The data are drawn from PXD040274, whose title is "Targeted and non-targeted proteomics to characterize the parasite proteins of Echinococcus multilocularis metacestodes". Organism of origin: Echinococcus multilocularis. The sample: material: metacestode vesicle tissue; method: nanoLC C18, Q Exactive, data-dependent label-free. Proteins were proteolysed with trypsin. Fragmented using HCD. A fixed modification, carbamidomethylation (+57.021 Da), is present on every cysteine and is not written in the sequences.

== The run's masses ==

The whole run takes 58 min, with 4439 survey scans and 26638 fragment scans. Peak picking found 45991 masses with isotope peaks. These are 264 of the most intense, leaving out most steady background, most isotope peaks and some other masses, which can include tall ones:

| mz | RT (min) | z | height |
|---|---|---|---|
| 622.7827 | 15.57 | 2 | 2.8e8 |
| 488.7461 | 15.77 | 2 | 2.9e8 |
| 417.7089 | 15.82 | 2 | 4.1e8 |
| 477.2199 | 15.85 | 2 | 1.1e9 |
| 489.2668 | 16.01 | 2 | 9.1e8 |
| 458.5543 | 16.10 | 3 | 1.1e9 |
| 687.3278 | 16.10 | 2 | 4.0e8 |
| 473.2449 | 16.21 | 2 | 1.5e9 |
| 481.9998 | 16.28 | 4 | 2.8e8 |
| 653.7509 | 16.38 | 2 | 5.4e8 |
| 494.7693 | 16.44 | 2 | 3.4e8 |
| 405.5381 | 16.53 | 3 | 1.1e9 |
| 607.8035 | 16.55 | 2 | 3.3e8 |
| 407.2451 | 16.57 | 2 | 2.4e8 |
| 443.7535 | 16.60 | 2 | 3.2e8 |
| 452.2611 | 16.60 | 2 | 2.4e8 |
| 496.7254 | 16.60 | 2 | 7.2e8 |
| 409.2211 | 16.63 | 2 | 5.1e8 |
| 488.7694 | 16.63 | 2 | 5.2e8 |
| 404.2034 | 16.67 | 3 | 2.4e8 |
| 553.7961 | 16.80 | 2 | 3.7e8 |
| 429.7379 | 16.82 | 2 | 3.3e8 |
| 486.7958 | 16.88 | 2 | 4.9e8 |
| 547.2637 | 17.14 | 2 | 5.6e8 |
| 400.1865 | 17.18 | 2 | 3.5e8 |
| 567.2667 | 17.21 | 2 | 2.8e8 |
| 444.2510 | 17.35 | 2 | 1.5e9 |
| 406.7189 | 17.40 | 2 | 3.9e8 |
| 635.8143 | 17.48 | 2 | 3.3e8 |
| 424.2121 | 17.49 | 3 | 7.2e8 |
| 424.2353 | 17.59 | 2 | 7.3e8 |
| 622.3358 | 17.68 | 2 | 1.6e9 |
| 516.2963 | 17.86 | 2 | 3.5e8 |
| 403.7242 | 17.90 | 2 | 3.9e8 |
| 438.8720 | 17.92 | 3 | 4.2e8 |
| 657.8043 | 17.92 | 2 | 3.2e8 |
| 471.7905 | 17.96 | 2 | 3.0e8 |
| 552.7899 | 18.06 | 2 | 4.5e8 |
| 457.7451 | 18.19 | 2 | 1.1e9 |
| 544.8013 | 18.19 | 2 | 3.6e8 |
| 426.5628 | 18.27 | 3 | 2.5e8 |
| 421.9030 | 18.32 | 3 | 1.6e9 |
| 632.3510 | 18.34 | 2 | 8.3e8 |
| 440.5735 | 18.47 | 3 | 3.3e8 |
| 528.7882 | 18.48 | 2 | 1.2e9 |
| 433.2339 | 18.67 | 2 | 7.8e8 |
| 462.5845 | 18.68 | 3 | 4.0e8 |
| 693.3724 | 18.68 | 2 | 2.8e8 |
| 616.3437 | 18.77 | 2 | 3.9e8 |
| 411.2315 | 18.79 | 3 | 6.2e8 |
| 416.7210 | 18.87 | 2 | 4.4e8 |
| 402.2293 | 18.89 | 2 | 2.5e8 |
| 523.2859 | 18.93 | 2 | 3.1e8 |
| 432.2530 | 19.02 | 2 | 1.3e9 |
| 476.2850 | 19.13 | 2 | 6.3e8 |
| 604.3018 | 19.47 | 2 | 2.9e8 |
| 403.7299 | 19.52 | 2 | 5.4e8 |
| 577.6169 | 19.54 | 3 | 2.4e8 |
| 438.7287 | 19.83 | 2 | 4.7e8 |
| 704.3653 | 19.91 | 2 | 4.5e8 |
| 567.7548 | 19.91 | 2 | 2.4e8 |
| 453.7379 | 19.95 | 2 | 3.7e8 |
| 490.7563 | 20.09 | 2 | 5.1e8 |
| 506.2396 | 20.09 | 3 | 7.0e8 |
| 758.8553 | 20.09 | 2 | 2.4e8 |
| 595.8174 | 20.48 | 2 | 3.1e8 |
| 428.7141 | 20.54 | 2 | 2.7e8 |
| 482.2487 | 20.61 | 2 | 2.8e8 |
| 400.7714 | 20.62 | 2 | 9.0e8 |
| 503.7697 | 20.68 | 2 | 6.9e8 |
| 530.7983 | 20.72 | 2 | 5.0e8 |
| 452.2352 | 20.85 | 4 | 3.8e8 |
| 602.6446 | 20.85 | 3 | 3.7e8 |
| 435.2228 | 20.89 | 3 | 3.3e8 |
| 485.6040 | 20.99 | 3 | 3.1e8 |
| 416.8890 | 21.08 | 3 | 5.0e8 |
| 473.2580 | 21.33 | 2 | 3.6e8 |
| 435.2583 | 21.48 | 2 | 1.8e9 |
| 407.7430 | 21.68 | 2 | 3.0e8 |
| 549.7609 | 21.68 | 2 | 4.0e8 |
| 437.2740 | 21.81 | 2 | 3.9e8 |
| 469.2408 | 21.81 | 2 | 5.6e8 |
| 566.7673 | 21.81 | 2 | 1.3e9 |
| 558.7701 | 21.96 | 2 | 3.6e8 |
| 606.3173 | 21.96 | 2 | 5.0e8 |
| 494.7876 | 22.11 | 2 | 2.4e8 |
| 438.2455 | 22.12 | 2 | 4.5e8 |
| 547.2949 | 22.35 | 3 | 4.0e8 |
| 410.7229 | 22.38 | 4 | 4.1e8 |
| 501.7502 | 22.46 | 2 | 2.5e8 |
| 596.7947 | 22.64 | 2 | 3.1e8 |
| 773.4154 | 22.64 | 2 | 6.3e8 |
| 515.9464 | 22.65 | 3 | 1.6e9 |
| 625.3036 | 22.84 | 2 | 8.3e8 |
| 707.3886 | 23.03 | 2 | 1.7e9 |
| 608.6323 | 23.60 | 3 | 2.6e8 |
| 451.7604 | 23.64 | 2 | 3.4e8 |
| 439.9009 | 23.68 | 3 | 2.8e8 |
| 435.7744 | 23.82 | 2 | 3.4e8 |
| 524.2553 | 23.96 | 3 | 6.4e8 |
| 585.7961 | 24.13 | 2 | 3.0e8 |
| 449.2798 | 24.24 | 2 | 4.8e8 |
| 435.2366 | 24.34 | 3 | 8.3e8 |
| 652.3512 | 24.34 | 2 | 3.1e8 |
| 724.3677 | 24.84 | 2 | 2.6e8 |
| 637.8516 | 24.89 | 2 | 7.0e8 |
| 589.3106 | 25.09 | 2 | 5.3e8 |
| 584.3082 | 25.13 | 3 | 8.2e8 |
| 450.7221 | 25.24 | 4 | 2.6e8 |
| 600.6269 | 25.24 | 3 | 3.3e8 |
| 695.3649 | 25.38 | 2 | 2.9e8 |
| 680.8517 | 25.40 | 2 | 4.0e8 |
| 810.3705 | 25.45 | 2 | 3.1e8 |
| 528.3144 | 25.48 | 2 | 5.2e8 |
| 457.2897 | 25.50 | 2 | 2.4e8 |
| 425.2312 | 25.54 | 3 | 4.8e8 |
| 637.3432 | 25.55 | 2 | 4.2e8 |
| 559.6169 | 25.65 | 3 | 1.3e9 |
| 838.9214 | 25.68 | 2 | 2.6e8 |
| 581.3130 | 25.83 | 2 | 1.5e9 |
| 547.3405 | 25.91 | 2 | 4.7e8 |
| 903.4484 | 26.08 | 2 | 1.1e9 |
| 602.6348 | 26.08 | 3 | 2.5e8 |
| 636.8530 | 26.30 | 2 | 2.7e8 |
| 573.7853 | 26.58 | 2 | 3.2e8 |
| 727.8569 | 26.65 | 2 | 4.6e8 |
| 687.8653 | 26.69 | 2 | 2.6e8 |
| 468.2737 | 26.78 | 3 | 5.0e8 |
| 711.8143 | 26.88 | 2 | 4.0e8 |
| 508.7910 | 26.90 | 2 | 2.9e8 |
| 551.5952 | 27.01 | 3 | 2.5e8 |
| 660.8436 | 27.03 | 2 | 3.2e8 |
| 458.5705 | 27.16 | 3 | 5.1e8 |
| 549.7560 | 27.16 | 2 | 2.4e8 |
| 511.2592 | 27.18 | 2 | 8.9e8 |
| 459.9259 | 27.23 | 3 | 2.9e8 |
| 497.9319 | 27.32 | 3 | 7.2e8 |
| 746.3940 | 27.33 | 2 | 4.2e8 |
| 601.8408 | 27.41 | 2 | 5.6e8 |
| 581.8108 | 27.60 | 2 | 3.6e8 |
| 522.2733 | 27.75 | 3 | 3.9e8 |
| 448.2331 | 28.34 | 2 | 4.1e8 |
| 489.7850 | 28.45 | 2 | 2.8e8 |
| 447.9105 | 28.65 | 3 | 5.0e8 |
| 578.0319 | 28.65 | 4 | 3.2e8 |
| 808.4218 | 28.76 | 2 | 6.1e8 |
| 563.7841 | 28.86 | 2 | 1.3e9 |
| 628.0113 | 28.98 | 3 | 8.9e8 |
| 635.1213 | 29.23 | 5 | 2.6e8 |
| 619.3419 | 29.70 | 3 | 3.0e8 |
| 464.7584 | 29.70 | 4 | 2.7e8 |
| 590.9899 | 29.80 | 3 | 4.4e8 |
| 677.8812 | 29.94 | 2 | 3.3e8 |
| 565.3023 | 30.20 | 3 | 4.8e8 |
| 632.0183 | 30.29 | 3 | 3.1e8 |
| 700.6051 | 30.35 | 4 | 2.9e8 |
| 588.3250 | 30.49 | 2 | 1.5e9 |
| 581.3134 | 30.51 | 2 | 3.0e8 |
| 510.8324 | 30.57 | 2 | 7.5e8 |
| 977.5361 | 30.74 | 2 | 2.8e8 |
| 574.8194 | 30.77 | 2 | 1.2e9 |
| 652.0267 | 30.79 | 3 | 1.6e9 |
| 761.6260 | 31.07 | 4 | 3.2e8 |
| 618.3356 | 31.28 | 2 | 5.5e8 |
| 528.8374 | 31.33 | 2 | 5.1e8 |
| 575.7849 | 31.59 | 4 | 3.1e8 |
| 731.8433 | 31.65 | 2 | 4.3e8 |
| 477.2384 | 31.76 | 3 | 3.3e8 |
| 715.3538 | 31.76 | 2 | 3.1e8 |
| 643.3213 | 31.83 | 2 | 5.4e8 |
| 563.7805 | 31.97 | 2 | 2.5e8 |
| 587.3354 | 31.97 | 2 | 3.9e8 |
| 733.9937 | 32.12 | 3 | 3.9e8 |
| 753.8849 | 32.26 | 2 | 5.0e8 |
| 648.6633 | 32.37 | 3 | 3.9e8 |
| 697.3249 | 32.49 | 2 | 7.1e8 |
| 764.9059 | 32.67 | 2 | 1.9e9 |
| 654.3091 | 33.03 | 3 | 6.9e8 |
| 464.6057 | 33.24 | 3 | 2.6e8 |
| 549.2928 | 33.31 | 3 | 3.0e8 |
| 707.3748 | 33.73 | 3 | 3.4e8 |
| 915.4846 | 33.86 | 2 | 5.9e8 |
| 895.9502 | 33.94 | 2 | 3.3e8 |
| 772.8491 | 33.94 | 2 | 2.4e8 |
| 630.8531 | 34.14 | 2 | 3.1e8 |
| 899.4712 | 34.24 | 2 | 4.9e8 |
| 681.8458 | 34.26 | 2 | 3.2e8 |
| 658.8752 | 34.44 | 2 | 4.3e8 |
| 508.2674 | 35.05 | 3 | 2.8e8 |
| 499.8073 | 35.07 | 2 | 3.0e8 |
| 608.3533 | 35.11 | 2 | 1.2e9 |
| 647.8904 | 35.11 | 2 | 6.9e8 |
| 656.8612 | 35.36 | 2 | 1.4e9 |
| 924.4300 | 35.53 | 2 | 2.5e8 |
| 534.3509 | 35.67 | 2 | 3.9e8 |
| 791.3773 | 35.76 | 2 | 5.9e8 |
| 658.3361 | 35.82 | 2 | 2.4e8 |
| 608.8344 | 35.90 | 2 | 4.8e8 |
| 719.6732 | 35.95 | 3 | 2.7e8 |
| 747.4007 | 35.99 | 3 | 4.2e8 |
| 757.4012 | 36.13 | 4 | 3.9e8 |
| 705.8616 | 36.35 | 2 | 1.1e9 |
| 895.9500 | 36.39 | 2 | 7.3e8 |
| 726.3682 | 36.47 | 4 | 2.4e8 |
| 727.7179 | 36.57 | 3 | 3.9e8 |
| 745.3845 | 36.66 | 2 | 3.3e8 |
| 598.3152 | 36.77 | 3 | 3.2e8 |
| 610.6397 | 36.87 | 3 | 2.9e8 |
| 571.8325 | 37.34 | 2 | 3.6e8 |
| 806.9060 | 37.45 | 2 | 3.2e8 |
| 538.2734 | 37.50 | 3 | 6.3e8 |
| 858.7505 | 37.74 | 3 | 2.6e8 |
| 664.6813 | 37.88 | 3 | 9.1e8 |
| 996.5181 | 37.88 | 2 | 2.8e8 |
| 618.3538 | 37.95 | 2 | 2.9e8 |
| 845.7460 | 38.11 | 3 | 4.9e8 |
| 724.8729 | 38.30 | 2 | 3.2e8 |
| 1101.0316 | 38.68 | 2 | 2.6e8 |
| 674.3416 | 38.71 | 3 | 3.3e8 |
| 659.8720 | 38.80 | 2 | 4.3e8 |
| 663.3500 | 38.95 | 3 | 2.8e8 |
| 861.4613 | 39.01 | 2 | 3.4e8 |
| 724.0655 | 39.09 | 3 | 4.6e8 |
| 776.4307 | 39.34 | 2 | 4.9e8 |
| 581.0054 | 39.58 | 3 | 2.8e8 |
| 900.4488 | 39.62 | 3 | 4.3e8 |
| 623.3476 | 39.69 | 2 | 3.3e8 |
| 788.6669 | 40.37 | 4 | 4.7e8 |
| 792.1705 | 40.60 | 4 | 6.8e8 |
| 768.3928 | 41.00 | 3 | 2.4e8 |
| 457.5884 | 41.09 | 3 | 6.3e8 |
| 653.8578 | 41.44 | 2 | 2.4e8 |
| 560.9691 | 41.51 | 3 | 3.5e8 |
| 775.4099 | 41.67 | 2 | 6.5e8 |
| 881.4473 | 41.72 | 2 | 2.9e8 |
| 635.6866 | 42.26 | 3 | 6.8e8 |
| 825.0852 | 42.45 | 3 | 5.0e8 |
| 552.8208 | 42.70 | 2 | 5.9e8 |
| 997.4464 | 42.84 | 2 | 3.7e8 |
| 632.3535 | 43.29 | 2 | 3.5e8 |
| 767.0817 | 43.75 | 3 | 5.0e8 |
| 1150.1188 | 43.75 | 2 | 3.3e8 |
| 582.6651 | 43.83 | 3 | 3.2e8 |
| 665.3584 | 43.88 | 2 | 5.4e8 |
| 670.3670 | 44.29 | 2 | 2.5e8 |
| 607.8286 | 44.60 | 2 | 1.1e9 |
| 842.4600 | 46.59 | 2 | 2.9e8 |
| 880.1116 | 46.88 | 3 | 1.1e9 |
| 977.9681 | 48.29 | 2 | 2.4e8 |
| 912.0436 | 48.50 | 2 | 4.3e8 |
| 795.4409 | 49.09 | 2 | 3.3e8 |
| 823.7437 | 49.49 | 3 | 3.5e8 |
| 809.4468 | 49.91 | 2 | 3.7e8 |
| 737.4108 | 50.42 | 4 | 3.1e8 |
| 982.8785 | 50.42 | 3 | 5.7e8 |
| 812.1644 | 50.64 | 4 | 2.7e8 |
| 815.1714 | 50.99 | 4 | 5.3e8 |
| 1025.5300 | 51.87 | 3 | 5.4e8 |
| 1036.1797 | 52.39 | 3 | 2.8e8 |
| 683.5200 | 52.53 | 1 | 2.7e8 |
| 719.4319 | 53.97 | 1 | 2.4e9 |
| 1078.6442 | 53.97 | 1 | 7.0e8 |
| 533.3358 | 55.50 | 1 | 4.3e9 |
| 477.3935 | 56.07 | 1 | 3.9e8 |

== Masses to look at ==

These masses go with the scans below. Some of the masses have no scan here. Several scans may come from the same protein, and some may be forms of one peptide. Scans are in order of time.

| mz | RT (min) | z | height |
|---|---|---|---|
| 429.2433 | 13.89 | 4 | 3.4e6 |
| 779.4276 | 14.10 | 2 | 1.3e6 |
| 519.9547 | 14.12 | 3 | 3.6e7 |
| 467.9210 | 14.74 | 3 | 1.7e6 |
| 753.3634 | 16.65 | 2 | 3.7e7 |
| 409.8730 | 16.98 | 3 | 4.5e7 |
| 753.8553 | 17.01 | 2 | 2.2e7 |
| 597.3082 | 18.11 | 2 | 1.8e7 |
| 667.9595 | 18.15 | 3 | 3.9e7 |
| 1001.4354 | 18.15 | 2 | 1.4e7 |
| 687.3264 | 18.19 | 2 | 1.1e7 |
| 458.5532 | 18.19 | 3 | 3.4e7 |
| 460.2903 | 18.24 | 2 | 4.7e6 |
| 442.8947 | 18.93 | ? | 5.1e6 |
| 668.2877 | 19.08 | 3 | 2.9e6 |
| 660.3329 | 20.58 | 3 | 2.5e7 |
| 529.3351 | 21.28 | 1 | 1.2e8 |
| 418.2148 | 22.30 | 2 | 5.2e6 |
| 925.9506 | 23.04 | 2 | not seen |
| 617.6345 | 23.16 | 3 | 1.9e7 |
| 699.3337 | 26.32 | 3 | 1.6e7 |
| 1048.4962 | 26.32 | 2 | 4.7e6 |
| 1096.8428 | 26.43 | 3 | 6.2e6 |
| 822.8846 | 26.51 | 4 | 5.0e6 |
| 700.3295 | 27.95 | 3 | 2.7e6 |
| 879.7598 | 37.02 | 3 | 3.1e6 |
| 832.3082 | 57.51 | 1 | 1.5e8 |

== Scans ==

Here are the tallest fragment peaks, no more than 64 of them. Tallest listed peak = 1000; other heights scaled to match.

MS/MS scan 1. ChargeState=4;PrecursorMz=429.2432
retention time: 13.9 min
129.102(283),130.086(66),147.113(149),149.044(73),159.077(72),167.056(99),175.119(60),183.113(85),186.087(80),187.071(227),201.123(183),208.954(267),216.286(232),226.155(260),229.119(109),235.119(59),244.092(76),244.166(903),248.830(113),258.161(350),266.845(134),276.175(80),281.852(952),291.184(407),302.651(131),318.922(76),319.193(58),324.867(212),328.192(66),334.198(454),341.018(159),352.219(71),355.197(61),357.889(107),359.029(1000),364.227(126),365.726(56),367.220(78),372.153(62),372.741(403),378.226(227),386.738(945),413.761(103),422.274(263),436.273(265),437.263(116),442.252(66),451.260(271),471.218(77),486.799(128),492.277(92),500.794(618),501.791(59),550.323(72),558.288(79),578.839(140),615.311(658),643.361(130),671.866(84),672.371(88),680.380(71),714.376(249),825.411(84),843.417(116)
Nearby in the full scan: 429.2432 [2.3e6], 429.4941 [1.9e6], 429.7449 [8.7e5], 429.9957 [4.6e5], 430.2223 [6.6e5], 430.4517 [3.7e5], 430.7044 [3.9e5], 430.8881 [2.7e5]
Fragment annotation:
b6^2+	386.738
y2	244.166
y6	615.311
b8^2+	500.794
b8^3+	334.198
b7^3+	291.184
b6^3+	258.161
y1-H2O	129.102
b7^2+	436.273
y2-H2O	226.155
y7	714.376
internal GE	187.071
b6-NH3^2+	378.226
internal VE-CO	201.123
y1	147.113
b10^2+	578.839
b11^2+	643.361
y8	843.417
internal VE	229.119
b8-NH3^2+	492.277
b12^2+ 13C	672.371
b12^2+	671.866
y8-H2O	825.411
internal GQ	186.087
y5	558.288
b9^3+	367.220
internal GEG	244.092
internal GE-CO	159.077
b9^2+	550.323
y1-NH3	130.086
internal GEGQ	372.153
y3-NH3	355.197
internal PH	235.119
ID: RRPKPHVEVGEGQPK [99%]

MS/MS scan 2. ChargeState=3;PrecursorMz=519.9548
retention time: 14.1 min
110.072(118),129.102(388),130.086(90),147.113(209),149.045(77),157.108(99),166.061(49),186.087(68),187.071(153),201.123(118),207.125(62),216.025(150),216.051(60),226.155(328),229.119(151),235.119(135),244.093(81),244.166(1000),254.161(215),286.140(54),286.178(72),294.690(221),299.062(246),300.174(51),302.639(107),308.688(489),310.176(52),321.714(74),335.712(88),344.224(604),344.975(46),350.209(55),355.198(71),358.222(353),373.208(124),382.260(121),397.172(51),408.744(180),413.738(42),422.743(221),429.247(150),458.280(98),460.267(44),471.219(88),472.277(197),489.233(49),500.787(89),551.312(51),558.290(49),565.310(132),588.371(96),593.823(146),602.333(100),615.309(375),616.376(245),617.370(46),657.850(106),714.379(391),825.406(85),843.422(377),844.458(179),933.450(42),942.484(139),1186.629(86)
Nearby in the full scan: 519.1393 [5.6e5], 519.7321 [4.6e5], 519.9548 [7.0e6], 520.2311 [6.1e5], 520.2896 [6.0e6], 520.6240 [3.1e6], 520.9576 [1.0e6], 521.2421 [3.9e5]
Compared with scan 1, this peptide measures about 156.10 Da lighter. Recurring here: that scan's y1, y2, y5, y6, y7 and y8. Shifted by that mass, divided by the ion's charge: that scan's b6^2+ to 308.688 (b5^2+ here), b7^2+ to 358.222 (b6^2+ here), b8^2+ to 422.743 (b7^2+ here), b9^2+ to 472.277 (b8^2+ here), b10^2+ to 500.787 (b9^2+ here).
Fragment annotation:
y2	244.166
b5^2+	308.688
y7	714.379
y1-H2O	129.102
y8	843.422
y6	615.309
b6^2+	358.222
y2-H2O	226.155
b7^2+	422.743
b2	254.161
y1	147.113
b8^2+	472.277
internal GE	187.071
internal VE	229.119
y4	429.247
b11^2+	593.823
y9	942.484
internal PH	235.119
b10^2+	565.310
b3	382.260
internal VE-CO	201.123
imm. H	110.072
b12^2+	657.850
y1-NH3	130.086
b9^2+	500.787
b11	1186.629
y8-H2O	825.406
internal GEG	244.093
y3-NH3	355.198
internal GQ	186.087
internal PH-CO	207.125
internal EVG	286.140
b5-NH3^2+	300.174
y5	558.290
internal PKPH	460.267
b7-H2O^2+	413.738
ID: RPKPHVEVGEGQPK [99%]

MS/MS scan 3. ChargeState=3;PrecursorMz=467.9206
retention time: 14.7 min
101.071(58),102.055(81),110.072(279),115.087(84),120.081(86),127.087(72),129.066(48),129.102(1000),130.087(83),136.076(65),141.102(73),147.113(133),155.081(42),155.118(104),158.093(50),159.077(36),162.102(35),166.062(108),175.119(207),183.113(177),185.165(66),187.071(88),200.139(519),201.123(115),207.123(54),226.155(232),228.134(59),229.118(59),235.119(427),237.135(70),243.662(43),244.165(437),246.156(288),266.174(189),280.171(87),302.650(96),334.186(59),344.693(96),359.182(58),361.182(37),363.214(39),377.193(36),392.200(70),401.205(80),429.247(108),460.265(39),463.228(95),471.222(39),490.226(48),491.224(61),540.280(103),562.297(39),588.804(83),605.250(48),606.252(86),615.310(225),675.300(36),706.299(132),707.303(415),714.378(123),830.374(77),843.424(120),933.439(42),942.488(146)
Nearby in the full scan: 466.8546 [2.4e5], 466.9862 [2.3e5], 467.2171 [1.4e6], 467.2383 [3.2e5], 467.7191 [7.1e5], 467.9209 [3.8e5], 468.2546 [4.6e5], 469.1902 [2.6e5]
Against scan 2, this peptide measures about 156.10 Da lighter. The peaks in common include that scan's y1, y2, y4, y6, y7, y8 and y9. Moved by the same mass, divided by the ion's charge: that scan's b3 to 226.155 (b2 here), b6^2+ to 280.171 (b5^2+ here), b7^2+ to 344.693 (b6^2+ here).
Fragment annotation:
y1-H2O	129.102
y2	244.165
imm. H	110.072
b2	226.155
y6	615.310
y9	942.488
y1	147.113
y7	714.378
y8	843.424
y4	429.247
y10^2+	540.280
b6^2+	344.693
internal PHVE	463.228
b5^2+	280.171
y1-NH3	130.087
y11^2+	588.804
imm. E	102.055
internal PHV	334.186
imm. Q	101.071
b4	460.265
internal PHVEV	562.297
internal KPH	363.214
ID: PKPHVEVGEGQPK [99%]

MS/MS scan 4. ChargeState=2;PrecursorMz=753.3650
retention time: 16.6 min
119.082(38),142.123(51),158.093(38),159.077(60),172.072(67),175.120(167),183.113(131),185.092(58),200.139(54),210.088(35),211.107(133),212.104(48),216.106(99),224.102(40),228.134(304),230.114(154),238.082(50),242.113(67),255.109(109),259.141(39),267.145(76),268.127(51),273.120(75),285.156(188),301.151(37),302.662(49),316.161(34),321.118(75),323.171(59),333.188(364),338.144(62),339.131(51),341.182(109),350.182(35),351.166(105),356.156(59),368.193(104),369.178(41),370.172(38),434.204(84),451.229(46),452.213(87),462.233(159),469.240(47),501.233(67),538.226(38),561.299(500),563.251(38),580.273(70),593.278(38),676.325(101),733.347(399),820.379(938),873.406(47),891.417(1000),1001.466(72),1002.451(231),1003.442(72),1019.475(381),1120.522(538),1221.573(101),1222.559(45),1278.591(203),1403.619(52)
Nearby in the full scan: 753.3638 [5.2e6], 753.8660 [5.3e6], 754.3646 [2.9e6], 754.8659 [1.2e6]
Fragment annotation:
y9	891.417
y8	820.379
y11	1120.522
y5	561.299
y7	733.347
y10	1019.475
y3	333.188
b2	228.134
y10-NH3	1002.451
y13	1278.591
b3	285.156
y1	175.120
y4	462.233
internal TQ	230.114
b2-NH3	211.107
internal NGT-H2O	255.109
b4-H2O	368.193
y6	676.325
y12	1221.573
b3-H2O	267.145
internal NGT	273.120
y10-H2O	1001.466
internal NG	172.072
y10-H2O^2+	501.233
internal GT	159.077
a2	200.139
b3-NH3	268.127
internal TQ-H2O	212.104
y9-H2O	873.406
b5-H2O	469.240
b4-NH3	369.178
y2-NH3	259.141
y1-NH3	158.093
internal TQA	301.151
y3-NH3	316.161
ID: LNGTTQASGDVEGTR [99%]

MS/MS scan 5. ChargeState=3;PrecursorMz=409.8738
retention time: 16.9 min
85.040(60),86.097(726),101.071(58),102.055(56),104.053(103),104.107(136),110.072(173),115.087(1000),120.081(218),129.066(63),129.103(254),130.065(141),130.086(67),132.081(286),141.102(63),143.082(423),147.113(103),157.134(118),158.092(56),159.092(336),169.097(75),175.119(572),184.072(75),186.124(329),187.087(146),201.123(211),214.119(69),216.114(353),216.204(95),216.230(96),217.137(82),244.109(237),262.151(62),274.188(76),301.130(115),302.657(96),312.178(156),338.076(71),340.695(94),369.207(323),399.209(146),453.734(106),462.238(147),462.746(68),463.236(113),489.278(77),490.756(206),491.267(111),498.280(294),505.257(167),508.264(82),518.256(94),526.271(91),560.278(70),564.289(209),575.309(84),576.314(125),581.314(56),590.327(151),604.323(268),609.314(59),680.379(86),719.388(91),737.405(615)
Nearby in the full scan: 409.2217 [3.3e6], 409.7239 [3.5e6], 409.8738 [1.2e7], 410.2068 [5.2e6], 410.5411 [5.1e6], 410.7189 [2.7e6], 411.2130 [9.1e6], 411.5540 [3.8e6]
Fragment annotation:
imm. L/I	86.097
y1	175.119
imm. F	120.081
imm. H	110.072
y3	399.209
b5	576.314
b4	463.236
imm. M	104.053
y2	262.151
y1-NH3	158.092
ID: FLMALHDHSR via the M+1 peak [30%] / QAGWGVMVSHR [25%]
More than one sequence is compatible with the scan.

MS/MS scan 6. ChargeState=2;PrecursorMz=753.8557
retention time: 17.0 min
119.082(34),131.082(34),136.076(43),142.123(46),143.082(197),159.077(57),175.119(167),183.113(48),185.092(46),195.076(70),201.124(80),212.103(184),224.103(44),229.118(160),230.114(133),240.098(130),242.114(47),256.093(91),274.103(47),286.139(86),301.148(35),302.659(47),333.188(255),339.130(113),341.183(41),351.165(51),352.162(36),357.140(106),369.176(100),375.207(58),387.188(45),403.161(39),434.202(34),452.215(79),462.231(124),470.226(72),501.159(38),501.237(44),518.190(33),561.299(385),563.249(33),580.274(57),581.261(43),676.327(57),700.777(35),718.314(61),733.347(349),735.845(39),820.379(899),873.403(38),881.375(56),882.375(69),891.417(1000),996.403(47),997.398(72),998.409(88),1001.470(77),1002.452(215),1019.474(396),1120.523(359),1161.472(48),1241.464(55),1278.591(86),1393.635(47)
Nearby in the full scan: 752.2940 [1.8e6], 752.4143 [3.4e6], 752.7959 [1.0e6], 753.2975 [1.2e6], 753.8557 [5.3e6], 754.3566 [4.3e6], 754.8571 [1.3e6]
Relative to scan 4, the neutral mass is about 0.98 Da heavier. Shared peaks include scan 4's y5, y6, y7, y8, y9, y10, y11 and y13. Shifted by that mass: scan 4's b2 to 229.118, b3 to 286.139.
Fragment annotation:
y9	891.417
y8	820.379
y10	1019.474
y5	561.299
y11	1120.523
y7	733.347
y3	333.188
y10-NH3	1002.452
internal TQ-H2O	212.103
y1	175.119
b2	229.118
internal TQ	230.114
y4	462.231
b4-H2O	369.176
internal N[+0.9840]GT-H2O	256.093
y13	1278.591
b3	286.139
a2	201.124
y10-H2O	1001.470
b5-H2O	470.226
y6	676.327
internal GT	159.077
internal N[+0.9840]GT	274.103
b4	387.188
y10-H2O^2+	501.237
y9-H2O	873.403
internal TQA	301.148
internal GT-CO	131.082
ID: LN[+0.9840]GTTQASGDVEGTR [99%]

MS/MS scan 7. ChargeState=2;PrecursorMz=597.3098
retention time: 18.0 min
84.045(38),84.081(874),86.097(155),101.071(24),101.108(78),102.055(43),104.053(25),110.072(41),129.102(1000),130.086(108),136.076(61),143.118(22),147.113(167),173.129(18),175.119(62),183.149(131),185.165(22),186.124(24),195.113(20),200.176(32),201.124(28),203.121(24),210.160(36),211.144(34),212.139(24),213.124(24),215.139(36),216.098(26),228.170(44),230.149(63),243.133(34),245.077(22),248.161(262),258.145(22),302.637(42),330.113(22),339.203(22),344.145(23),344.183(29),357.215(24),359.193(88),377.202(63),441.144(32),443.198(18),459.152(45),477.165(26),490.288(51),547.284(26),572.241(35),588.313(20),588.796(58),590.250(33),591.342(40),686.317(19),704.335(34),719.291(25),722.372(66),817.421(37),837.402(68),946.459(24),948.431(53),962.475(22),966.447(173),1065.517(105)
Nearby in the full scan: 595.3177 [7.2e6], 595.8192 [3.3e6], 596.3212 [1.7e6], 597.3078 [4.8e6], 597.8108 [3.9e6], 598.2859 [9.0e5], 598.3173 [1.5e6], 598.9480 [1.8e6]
Fragment annotation:
y1-H2O	129.102
imm. K-NH3	84.081
y2	248.161
y8	966.447
y1	147.113
imm. L/I	86.097
y1-NH3	130.086
y9	1065.517
y3-H2O	359.193
a1	101.108
y7	837.402
y6	722.372
y3	377.202
y2-H2O	230.149
parent-NH3^2+	588.796
y8-H2O	948.431
y4	490.288
b2	228.170
imm. E	102.055
y5	591.342
imm. E-H2O	84.045
b7	817.421
b2-H2O	210.160
b2-NH3	211.144
b6	704.335
a2	200.176
internal TLE	344.183
internal EDMT	477.165
imm. M	104.053
b8	946.459
b3	357.215
internal VED	344.145
b3-H2O	339.203
parent-H2O^2+	588.313
b6-H2O	686.317
ID: KVEDMTLETK [99%]

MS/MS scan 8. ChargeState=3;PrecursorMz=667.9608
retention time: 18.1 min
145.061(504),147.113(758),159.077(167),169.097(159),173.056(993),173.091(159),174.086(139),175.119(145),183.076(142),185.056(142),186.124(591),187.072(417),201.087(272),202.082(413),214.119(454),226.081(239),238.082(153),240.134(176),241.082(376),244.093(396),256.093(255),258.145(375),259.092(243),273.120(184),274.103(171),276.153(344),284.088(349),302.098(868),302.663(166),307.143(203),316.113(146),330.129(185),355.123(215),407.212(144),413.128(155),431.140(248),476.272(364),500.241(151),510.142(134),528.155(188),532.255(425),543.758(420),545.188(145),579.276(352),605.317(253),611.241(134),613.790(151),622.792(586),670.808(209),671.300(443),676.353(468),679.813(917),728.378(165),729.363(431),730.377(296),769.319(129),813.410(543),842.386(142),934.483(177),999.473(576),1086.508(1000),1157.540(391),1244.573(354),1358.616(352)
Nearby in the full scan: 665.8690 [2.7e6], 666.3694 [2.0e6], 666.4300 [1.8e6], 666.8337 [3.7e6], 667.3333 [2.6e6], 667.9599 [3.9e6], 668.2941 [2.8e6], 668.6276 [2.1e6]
Fragment annotation:
y10	1086.508
b2	173.056
y13^2+	679.813
b3	302.098
y1	147.113
internal NV-CO	186.124
y12^2+	622.792
y9	999.473
y7	813.410
a2	145.061
y6	676.353
internal NV	214.119
y13-NH3^2+	671.300
y10^2+	543.758
internal GE	187.072
internal NS	202.082
internal EN	244.093
y11	1157.540
internal EE-H2O	241.082
y2-H2O	258.145
y4	476.272
y12	1244.573
y11^2+	579.276
y13	1358.616
b3-H2O	284.088
y2	276.153
internal AE	201.087
y5	605.317
b4	431.140
internal EE	259.092
internal EN-H2O	226.081
y13-H2O^2+	670.808
b5-NH3	528.155
internal NSA	273.120
a3	274.103
internal SA	159.077
internal AE-CO	173.091
b4-H2O	413.128
y12-H2O^2+	613.790
y9^2+	500.241
internal GEE	316.113
b5	545.188
y7^2+	407.212
internal AE-H2O	183.076
internal NS-CO	174.086
ID: DGEENVNSASGEHAESLEK [99%]

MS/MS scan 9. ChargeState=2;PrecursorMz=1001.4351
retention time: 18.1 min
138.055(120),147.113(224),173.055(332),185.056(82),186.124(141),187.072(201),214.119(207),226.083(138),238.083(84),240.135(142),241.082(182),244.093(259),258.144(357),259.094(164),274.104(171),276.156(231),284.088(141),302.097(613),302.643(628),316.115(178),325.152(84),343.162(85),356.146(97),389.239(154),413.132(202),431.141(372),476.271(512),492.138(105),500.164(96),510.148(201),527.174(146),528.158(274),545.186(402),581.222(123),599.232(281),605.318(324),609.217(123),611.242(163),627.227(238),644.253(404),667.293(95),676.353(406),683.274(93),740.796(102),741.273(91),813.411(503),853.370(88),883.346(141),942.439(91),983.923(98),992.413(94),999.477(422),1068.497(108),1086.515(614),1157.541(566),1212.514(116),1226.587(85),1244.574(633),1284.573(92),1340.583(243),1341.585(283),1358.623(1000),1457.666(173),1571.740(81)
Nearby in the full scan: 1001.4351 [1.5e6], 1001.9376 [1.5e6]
The same neutral mass as scan 8, at another charge and at about the same time. Recurring here: scan 8's y5, y6, y7, y9, y10, y11, y12 and y13.
Fragment annotation:
y13	1358.623
y12	1244.574
y10	1086.515
b3	302.097
y11	1157.541
y4	476.271
y7	813.411
y9	999.477
y6	676.353
b6	644.253
b5	545.186
b4	431.141
y2-H2O	258.144
b2	173.055
y5	605.318
y13-NH3	1341.585
b5-NH3	528.158
internal EN	244.093
b6-NH3	627.227
y2	276.156
y1	147.113
internal NV	214.119
b4-H2O	413.132
internal GE	187.072
internal EE-H2O	241.082
internal GEE	316.115
y14	1457.666
a3	274.104
internal EE	259.094
y3	389.239
b5-H2O	527.174
internal NV-CO	186.124
b3-H2O	284.088
internal EN-H2O	226.083
y10-H2O	1068.497
parent-H2O^2+	992.413
b7-NH3	741.273
y8	942.439
y12-H2O	1226.587
internal ENV	343.162
internal ENV-H2O	325.152
y15	1571.740
ID: DGEENVNSASGEHAESLEK [99%]

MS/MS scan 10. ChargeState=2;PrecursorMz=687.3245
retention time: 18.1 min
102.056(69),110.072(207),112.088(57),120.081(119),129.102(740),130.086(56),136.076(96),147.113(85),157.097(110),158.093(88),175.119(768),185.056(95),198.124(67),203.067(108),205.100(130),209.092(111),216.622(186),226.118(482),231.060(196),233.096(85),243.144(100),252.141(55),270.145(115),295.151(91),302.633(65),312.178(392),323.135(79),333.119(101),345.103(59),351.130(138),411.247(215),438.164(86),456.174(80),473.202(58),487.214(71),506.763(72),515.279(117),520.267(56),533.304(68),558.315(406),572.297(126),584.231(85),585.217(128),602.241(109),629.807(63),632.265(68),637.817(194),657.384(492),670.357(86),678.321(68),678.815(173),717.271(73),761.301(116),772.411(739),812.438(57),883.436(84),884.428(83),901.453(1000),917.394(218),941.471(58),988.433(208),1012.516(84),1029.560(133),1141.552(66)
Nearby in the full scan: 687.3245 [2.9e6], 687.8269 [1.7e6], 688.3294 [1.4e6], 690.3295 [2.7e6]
Fragment annotation:
y7	901.453
y1	175.119
y6	772.411
y5	657.384
y4	558.315
y2	312.178
y3	411.247
imm. H	110.072
b2	231.060
parent-NH3^2+	678.815
y8	1029.560
b5-NH3	585.217
y9^2+	572.297
imm. F	120.081
y8^2+	515.279
b5	602.241
a2	203.067
internal NK	243.144
y2-NH3	295.151
y1-NH3	158.093
b5-H2O	584.231
y8-NH3	1012.516
y7-H2O	883.436
y7-NH3	884.428
b4-NH3	456.174
b6	717.271
y8-NH3^2+	506.763
internal DNKE	487.214
imm. E	102.056
parent-H2O^2+	678.321
y10^2+	629.807
b3	345.103
b4	473.202
imm. R-NH3	112.088
ID: DDNKEDVFVHR [99%]

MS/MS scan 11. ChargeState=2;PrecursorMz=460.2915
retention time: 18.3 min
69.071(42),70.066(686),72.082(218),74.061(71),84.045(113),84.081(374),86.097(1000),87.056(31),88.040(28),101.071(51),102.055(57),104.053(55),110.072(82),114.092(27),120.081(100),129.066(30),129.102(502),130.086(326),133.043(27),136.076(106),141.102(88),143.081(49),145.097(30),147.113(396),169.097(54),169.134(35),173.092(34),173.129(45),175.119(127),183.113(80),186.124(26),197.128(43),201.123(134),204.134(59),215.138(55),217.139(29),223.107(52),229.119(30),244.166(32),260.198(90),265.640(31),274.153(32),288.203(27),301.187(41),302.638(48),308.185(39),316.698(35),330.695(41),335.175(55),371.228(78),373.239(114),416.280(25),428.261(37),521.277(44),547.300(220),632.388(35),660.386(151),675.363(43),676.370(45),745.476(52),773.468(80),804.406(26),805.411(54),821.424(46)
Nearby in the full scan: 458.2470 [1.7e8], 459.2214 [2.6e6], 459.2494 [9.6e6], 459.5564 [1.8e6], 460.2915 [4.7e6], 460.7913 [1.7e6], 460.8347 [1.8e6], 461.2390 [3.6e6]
Fragment annotation:
imm. L/I	86.097
y1-H2O	129.102
y1	147.113
imm. K-NH3	84.081
y1-NH3	130.086
b4	547.300
b5	660.386
imm. F	120.081
y2	260.198
b6	773.468
a6	745.476
b5^2+	330.695
a5	632.388
b4^2+	274.153
b4-NH3^2+	265.640
imm. D	88.040
ID: KRFDILK [80%]

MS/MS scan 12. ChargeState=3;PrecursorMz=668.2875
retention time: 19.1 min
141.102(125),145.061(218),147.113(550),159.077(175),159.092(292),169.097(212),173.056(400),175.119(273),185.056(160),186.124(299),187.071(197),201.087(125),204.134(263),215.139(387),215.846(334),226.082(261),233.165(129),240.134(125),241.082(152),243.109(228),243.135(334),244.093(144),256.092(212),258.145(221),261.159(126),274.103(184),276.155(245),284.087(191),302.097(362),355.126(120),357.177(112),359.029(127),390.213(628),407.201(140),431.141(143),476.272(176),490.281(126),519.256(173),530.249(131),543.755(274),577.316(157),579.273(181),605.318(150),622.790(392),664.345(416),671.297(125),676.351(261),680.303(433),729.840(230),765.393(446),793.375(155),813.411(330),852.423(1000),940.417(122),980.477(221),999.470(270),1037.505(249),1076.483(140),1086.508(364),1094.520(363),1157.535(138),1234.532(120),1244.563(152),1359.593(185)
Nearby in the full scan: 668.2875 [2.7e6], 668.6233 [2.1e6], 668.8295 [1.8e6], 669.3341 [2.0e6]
Compared with scan 8, the neutral mass is about 0.98 Da heavier. The peaks in common include scan 8's y7, y9, y10, y10^2+, y11, y11^2+, y12 and y12^2+. Moved by the same mass, divided by the ion's charge: scan 8's y13 to 1359.593, y13^2+ to 680.303.
Fragment annotation:
y1	147.113
y13^2+	680.303
b2	173.056
y12^2+	622.790
internal LE-CO	215.139
y10	1086.508
b3	302.097
internal LE	243.135
y7	813.411
y10^2+	543.755
y9	999.470
internal EN-H2O	226.082
y6	676.351
y2	276.155
y14^2+	729.840
y2-H2O	258.145
a2	145.061
internal GE	187.071
b3-H2O	284.087
y13	1359.593
a3	274.103
y11^2+	579.273
y4	476.272
internal SA	159.077
y12	1244.563
y5	605.318
internal EN	244.093
b4	431.141
y11	1157.535
internal AE	201.087
y13-H2O^2+	671.297
ID: DGEENVN[+0.9840]SASGEHAESLEK [99%]

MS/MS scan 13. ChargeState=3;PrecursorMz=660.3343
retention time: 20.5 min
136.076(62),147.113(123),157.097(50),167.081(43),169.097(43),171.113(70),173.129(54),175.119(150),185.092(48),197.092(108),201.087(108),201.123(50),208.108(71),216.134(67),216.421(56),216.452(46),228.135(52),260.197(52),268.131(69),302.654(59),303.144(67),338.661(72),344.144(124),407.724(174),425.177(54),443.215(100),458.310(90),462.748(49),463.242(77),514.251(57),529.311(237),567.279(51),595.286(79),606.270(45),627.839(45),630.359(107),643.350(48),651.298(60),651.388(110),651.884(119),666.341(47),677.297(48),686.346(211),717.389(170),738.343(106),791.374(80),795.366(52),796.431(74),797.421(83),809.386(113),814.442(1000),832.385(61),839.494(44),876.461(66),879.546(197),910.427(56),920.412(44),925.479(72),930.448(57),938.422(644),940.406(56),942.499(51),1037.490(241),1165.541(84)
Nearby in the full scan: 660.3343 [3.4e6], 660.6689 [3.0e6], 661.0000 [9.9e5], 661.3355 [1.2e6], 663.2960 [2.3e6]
Fragment annotation:
y7	814.442
b9	938.422
b10	1037.490
y4	529.311
y7^2+	407.724
y6	717.389
b3	344.144
y1	147.113
b8	809.386
b2-H2O	197.092
internal AE	201.087
y5	630.359
b7	738.343
b4	443.215
b11	1165.541
y7-NH3	797.421
b8-H2O	791.374
y8-NH3^2+	463.242
y7-H2O	796.431
y8-NH3	925.479
internal VA	171.113
b5	514.251
a9	910.427
internal HSAE	425.177
internal VQ	228.135
y8	942.499
internal PS-CO	157.097
y8-H2O^2+	462.748
internal PS	185.092
b9-H2O	920.412
internal PS-H2O	167.081
ID: [+42.0106]-TAEVAHSAEVQPSTPERK [99%]

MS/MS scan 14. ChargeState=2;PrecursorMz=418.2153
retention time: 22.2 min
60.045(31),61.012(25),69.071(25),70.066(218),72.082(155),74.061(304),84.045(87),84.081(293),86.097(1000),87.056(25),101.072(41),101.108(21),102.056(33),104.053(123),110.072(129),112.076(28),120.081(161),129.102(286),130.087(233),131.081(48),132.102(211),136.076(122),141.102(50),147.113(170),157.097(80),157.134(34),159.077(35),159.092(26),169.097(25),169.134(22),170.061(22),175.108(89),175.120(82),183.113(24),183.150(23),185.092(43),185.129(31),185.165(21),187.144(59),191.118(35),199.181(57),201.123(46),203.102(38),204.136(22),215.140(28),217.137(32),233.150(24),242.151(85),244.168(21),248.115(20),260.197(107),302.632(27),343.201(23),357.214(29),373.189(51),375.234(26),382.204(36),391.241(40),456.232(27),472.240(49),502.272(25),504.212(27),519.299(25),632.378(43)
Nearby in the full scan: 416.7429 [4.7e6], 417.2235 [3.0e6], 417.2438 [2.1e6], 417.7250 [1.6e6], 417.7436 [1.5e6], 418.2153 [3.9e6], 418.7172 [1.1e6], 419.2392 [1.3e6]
Fragment annotation:
imm. L/I	86.097
imm. T	74.061
imm. K-NH3	84.081
y1	132.102
imm. V	72.082
imm. M	104.053
imm. E-H2O	84.045
b4	472.240
imm. E	102.056
b3	357.214
y2-H2O	215.140
y2	233.150
a1	101.108
ID: KVEDMTL [25%]

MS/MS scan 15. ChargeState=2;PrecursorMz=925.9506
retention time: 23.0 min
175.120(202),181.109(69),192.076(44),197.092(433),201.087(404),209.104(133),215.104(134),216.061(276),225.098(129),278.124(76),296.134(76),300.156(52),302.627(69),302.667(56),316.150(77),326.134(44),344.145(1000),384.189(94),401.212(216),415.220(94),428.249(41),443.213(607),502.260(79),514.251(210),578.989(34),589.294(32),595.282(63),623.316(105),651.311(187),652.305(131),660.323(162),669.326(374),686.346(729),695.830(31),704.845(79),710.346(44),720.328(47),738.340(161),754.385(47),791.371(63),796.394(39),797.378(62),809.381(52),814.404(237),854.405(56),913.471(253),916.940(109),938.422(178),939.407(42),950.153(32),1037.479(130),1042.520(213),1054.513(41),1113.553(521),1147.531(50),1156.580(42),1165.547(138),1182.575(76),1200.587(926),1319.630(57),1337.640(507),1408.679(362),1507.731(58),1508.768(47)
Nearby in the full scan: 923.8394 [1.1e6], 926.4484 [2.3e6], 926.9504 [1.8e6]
Against scan 13, the neutral mass is about 128.09 Da lighter. The peaks in common include that scan's b3, b4, b5, b7, b8, b9, b10 and b11. Shifted by that mass: scan 13's y4 to 401.212 (y3 here), y5 to 502.260 (y4 here), y6 to 589.294 (y5 here), y7 to 686.346 (y6 here), y8 to 814.404 (y7 here).
Fragment annotation:
b3	344.145
y11	1200.587
y6	686.346
b4	443.213
y10	1113.553
y12	1337.640
b2-H2O	197.092
internal AE	201.087
y12^2+	669.326
y13	1408.679
y8	913.471
y7	814.404
y3	401.212
y9	1042.520
b5	514.251
y1	175.120
b6	651.311
b9	938.422
y12-H2O^2+	660.323
b7	738.340
b11	1165.547
b2	215.104
internal AH	209.104
b10	1037.479
internal HS	225.098
parent-H2O^2+	916.940
a6	623.316
y3-NH3	384.189
a4	415.220
y13^2+	704.845
y4	502.260
a3	316.150
y11-H2O	1182.575
internal AHS	296.134
internal AHS-H2O	278.124
internal AH-CO	181.109
b8-H2O	791.371
y7-NH3	797.378
y14	1507.731
y12-H2O	1319.630
internal AEV	300.156
b8	809.381
b11-H2O	1147.531
b7-H2O	720.328
y14^2+	754.385
a7	710.346
b3-H2O	326.134
y7-H2O	796.394
y5	589.294
y13-H2O^2+	695.830
ID: [+42.0106]-TAEVAHSAEVQPSTPER [99%]

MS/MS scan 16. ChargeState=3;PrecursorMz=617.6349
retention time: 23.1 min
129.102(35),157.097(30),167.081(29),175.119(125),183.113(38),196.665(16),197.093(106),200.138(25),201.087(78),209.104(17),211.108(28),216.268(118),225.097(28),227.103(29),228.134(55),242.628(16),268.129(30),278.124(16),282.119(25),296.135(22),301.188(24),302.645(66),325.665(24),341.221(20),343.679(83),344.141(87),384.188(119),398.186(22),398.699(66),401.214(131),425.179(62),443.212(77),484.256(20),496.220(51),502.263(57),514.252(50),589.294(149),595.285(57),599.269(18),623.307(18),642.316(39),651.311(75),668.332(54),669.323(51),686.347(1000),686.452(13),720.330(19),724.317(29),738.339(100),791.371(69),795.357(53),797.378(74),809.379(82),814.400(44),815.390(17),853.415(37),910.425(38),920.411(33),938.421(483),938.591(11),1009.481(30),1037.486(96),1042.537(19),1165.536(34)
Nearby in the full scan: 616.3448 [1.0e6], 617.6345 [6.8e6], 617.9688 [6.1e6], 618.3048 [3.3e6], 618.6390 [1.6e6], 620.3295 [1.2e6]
The same neutral mass as scan 15, in a different charge state and at about the same time. Shared peaks include that scan's b11, y1, y3, y4, y5, y6, y7 and y12^2+.
Fragment annotation:
y6	686.347
b9	938.421
y5	589.294
y3	401.214
y1	175.119
y3-NH3	384.188
b2-H2O	197.093
b7	738.339
b10	1037.486
b3	344.141
y6^2+	343.679
b8	809.379
internal AE	201.087
b4	443.212
b6	651.311
y7-NH3	797.378
b8-H2O	791.371
y7-H2O^2+	398.699
internal HSAE	425.179
y4	502.263
internal VQ	228.134
y6-H2O	668.332
y12^2+	669.323
b5	514.252
y7	814.400
a9	910.425
b11	1165.536
b9-H2O	920.411
internal PE	227.103
internal HS	225.097
internal VQ-CO	200.138
internal AHS	296.135
y4-H2O	484.256
b7-H2O	720.330
internal AH	209.104
y4-H2O^2+	242.628
internal AHS-H2O	278.124
ID: [+42.0106]-TAEVAHSAEVQPSTPER [99%]

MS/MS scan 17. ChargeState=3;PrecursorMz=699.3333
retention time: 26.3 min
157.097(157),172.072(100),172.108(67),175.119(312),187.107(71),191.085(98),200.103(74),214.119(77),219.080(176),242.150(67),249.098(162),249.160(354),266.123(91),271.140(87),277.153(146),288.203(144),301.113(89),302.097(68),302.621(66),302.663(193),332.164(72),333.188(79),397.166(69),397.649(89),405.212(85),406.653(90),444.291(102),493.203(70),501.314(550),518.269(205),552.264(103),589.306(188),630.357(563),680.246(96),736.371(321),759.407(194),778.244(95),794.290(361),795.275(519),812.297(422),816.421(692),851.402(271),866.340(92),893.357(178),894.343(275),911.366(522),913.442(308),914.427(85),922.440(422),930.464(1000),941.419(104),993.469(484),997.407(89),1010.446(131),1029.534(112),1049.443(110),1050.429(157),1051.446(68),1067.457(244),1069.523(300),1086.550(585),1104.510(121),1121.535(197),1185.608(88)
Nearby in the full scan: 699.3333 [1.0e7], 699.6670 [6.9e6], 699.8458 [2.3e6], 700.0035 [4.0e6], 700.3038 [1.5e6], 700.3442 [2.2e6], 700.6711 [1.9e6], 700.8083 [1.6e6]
Fragment annotation:
y9	930.464
y8	816.421
y11	1086.550
y6	630.357
y5	501.314
b8	911.366
b7-NH3	795.275
b7	812.297
b7-H2O	794.290
y1	175.119
y9-NH3	913.442
y11-NH3	1069.523
b8-NH3	894.343
b10	1067.457
y7	759.407
b8-H2O	893.357
b2-NH3	249.098
internal VG	157.097
b10-NH3	1050.429
y2	288.203
b9	1010.446
y10	1029.534
b10-H2O	1049.443
y4	444.291
internal NG	172.072
b6-NH3	680.246
b2	266.123
b7^2+	406.653
b7-H2O^2+	397.649
internal NGE	301.113
y12	1185.608
internal GVN	271.140
internal VN	214.119
b4-H2O	493.203
b3	397.166
internal GED	302.097
ID: QHMNGEDVVGVNGEEGGVLR [99%]

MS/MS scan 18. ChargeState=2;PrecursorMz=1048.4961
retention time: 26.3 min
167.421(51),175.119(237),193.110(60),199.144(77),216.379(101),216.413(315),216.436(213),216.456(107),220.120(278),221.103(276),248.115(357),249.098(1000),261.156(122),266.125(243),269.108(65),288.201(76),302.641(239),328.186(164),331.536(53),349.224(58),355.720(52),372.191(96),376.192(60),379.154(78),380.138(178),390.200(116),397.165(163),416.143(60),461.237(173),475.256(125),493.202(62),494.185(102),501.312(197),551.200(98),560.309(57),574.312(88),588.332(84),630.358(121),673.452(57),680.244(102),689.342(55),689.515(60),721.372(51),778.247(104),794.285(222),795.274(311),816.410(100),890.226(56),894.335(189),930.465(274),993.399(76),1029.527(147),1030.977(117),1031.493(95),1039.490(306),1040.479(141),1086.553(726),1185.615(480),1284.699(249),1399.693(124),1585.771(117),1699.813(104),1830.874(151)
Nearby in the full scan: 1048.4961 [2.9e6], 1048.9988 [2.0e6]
Same neutral mass as scan 17, at another charge and at about the same time. The peaks in common include scan 17's y2, y5, y6, y8, y9, y10, y11 and y12.
Fragment annotation:
b2-NH3	249.098
y11	1086.553
y12	1185.615
b2-H2O	248.115
b7-NH3	795.274
parent-H2O^2+	1039.490
y9	930.465
y13	1284.699
b2	266.125
y1	175.119
b7-H2O	794.285
y5	501.312
b8-NH3	894.335
b3-NH3	380.138
b3	397.165
y18	1830.874
y10	1029.527
y14	1399.693
y6	630.358
y16	1585.771
y17	1699.813
b4-NH3	494.185
b6-NH3	680.244
y8	816.410
b5-NH3	551.200
b3-H2O	379.154
internal VV	199.144
b9-NH3	993.399
y2	288.201
internal HM	269.108
b4-H2O	493.202
internal NGED	416.143
ID: QHMNGEDVVGVNGEEGGVLR [99%]

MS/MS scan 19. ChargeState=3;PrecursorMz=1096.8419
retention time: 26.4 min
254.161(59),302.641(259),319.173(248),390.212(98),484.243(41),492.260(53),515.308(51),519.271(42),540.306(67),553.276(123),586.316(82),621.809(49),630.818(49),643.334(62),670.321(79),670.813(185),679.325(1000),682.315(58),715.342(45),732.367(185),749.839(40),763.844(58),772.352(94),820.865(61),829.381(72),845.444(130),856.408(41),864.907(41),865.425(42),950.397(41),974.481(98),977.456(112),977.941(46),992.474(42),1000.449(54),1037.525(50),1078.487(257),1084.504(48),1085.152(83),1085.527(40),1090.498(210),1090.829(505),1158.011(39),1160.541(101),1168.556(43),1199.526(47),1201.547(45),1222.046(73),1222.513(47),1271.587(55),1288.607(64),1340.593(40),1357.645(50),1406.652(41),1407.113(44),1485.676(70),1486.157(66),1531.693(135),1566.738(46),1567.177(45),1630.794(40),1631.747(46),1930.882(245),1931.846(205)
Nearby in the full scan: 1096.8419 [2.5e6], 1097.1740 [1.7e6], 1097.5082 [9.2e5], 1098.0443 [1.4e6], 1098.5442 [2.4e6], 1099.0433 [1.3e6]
Fragment annotation:
b12^2+	679.325
parent-NH3^3+	1090.829
y3	319.173
y20	1930.882
parent-H2O^3+	1090.498
y8	732.367
b12-NH3^2+	670.813
y16	1531.693
y9	845.444
y12	1160.541
y10	974.481
b14^2+	772.352
b12-H2O^2+	670.321
b23^2+	1222.046
b15^2+	829.381
b4-NH3	540.306
y13	1288.607
b15-NH3^2+	820.865
b2	254.161
b14-NH3^2+	763.844
y13-NH3	1271.587
b19^2+	1000.449
b8^2+	492.260
b12	1357.645
b9-NH3	1037.525
b11^2+	621.809
b21-NH3^2+	1084.504
y8-NH3	715.342
b10-NH3	1168.556
b9-NH3^2+	519.271
b12-NH3	1340.593
y17	1630.794
y11-H2O	1085.527
ID: RPFRPSQNAMGDGENVGGEQGEELGGGLEGSR via the M+1 peak [90%]

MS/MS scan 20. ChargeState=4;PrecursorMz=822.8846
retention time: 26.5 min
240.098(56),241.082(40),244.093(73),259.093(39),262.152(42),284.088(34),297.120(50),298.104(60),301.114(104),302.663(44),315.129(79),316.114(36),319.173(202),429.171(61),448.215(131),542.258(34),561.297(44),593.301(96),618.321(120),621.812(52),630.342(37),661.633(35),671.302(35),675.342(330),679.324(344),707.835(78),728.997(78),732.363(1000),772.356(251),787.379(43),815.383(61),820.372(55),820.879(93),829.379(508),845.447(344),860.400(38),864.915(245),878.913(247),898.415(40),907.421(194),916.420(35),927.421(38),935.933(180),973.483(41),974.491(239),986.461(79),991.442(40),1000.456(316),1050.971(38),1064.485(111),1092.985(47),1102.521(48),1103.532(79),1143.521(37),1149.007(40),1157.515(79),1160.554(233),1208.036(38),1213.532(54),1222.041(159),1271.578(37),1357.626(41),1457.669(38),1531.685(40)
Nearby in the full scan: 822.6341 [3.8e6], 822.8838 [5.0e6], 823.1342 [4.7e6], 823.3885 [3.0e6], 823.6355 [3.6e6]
Fragment annotation:
y8	732.363
b15^2+	829.379
y9	845.447
b12^2+	679.324
y7	675.342
b19^2+	1000.456
b14^2+	772.356
b16^2+	878.913
y10	974.491
y12	1160.554
y3	319.173
b17^2+	907.421
b18^2+	935.933
b23^2+	1222.041
y4	448.215
y6	618.321
b20^2+	1064.485
internal GEN	301.114
b10^2+	593.301
b15-H2O^2+ 13C	820.879
internal GEQ	315.129
b22^2+	1157.515
y11	1103.532
b21^3+	728.997
b13^2+	707.835
internal EN	244.093
internal GEE-H2O	298.104
b15-H2O^2+	820.372
b23-NH3^2+	1213.532
b11^2+	621.812
internal GEQ-H2O	297.120
b21^2+	1092.985
y5	561.297
y2	262.152
y16	1531.685
b19-H2O^2+	991.442
b22-NH3^2+	1149.007
b17-H2O^2+	898.415
internal EE-H2O	241.082
internal EE	259.093
b18-NH3^2+	927.421
y12-NH3	1143.521
y13-NH3	1271.578
internal GEE	316.114
ID: RPFRPSQNAMGDGENVGGEQGEELGGGLEGSR via the M+1 peak [99%]

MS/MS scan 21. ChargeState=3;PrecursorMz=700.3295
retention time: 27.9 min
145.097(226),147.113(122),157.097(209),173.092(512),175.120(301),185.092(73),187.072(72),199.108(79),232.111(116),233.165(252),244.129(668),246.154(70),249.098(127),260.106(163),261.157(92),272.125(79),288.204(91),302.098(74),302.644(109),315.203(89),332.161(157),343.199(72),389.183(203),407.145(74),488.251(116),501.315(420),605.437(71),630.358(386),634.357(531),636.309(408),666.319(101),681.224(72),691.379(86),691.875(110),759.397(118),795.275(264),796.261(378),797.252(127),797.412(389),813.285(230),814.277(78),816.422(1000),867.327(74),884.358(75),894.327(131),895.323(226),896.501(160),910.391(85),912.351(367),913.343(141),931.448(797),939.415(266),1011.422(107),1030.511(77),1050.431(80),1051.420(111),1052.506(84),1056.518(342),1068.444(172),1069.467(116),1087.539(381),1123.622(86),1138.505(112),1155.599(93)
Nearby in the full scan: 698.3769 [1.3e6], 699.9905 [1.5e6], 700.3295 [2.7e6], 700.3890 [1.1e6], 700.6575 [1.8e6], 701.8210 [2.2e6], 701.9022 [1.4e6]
Fragment annotation:
y8	816.422
y5	501.315
y6	630.358
b7-NH3	796.261
b8	912.351
y1	175.120
b7-H2O	795.275
b7	813.285
b8-NH3	895.323
b10	1068.444
b2-NH3	249.098
y7	759.397
b10-NH3	1051.420
b9	1011.422
y2	288.204
b10-H2O	1050.431
a8	884.358
b7^2+	407.145
internal N[+0.9840]GE	302.098
ID: QHMN[+0.9840]GEDVVGVNGEEGGVLR via the M+2 peak [90%]

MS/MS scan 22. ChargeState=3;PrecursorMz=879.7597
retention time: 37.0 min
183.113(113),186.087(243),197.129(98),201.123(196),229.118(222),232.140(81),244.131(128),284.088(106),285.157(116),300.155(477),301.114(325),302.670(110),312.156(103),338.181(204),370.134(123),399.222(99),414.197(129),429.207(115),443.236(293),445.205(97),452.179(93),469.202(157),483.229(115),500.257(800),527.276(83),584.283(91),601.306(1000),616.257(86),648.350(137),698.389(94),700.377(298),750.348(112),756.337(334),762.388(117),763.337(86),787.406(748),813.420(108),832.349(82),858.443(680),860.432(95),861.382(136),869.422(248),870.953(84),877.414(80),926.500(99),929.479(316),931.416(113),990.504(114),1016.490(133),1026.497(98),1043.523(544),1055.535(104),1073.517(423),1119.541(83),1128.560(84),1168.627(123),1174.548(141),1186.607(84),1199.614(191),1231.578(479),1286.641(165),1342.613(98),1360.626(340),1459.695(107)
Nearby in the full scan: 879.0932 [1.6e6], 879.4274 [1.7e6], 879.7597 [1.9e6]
Fragment annotation:
y6	601.306
y5	500.257
y8	787.406
y9	858.443
y11	1043.523
b3	301.114
y10	929.479
y7	700.377
y4	443.236
internal NA	186.087
internal VE	229.118
internal VT	201.123
y13	1199.614
y14	1286.641
b5-H2O	469.202
internal SGV	244.131
b4-H2O	370.134
internal VNA	285.157
y5-NH3	483.229
internal VT-H2O	183.113
b9-H2O	931.416
b3-NH3	284.088
y11-NH3	1026.497
y6-NH3	584.283
b6	616.257
b8-H2O	832.349
y2	232.140
ID: NGESVEFSVVETASGVNAASVTGPNGR via the M+2 peak [99%]

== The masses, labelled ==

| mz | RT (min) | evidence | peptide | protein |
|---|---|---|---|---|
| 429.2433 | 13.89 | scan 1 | RRPKPHVEVGEGQPK | Nuclease sensitive element binding protein (A0A068Y5S9) |
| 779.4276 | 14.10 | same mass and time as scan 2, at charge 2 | RPKPHVEVGEGQPK | Nuclease sensitive element binding protein (A0A068Y5S9) |
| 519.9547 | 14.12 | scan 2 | RPKPHVEVGEGQPK | Nuclease sensitive element binding protein (A0A068Y5S9) |
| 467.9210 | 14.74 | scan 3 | PKPHVEVGEGQPK | Nuclease sensitive element binding protein (A0A068Y5S9) |
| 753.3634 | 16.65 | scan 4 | LNGTTQASGDVEGTR | Nuclease sensitive element binding protein (A0A068Y5S9) |
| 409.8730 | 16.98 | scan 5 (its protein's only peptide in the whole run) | FLMALHDHSR via the M+1 peak (only a guess) | Protein tyrosine phosphatase active site (A0A068YLM4), if the peptide is right (rests on one peptide) |
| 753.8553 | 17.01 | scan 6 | LN[+0.9840]GTTQASGDVEGTR | Nuclease sensitive element binding protein (A0A068Y5S9) |
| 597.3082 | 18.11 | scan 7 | KVEDMTLETK | Nuclease sensitive element binding protein (A0A068Y5S9) |
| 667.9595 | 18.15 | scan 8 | DGEENVNSASGEHAESLEK | Nuclease sensitive element binding protein (A0A068Y5S9) |
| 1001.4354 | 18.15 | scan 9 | DGEENVNSASGEHAESLEK | Nuclease sensitive element binding protein (A0A068Y5S9) |
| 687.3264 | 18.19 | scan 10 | DDNKEDVFVHR | Nuclease sensitive element binding protein (A0A068Y5S9) |
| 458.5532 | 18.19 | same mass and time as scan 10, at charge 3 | DDNKEDVFVHR | Nuclease sensitive element binding protein (A0A068Y5S9) |
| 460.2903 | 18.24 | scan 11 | KRFDILK (uncertain) | Nuclease sensitive element binding protein (A0A068Y5S9), if the peptide is right |
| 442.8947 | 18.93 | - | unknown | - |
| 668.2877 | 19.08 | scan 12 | DGEENVN[+0.9840]SASGEHAESLEK | Nuclease sensitive element binding protein (A0A068Y5S9) |
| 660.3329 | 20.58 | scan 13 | [+42.0106]-TAEVAHSAEVQPSTPERK | Nuclease sensitive element binding protein (A0A068Y5S9) |
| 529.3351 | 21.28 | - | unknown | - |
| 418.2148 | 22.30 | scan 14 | KVEDMTL (only a guess) | Nuclease sensitive element binding protein (A0A068Y5S9), if the peptide is right |
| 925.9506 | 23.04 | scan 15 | [+42.0106]-TAEVAHSAEVQPSTPER | Nuclease sensitive element binding protein (A0A068Y5S9) |
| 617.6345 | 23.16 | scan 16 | [+42.0106]-TAEVAHSAEVQPSTPER | Nuclease sensitive element binding protein (A0A068Y5S9) |
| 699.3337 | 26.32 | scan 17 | QHMNGEDVVGVNGEEGGVLR | Nuclease sensitive element binding protein (A0A068Y5S9) |
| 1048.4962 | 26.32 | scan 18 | QHMNGEDVVGVNGEEGGVLR | Nuclease sensitive element binding protein (A0A068Y5S9) |
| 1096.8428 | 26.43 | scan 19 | RPFRPSQNAMGDGENVGGEQGEELGGGLEGSR via the M+1 peak | Nuclease sensitive element binding protein (A0A068Y5S9) |
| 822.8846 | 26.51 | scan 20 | RPFRPSQNAMGDGENVGGEQGEELGGGLEGSR via the M+1 peak | Nuclease sensitive element binding protein (A0A068Y5S9) |
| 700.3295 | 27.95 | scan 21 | QHMN[+0.9840]GEDVVGVNGEEGGVLR via the M+2 peak | Nuclease sensitive element binding protein (A0A068Y5S9) |
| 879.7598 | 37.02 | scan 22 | NGESVEFSVVETASGVNAASVTGPNGR via the M+2 peak | Nuclease sensitive element binding protein (A0A068Y5S9) |
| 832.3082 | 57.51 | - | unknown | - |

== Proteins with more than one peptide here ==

- Scans 1, 2, 3, 4, 6, 7, 8, 9, 10, 12, 13, 15, 16, 17, 18, 19, 20, 21 and 22: 12 peptides of Nuclease sensitive element binding protein (EmuJ_000490500, A0A068Y5S9). These scans cover residues 2-19, 50-60, 75-101, 110-139, 152-183, 209-228 and 262-290 of its 389 residues. Scans 11 and 14 may belong here too.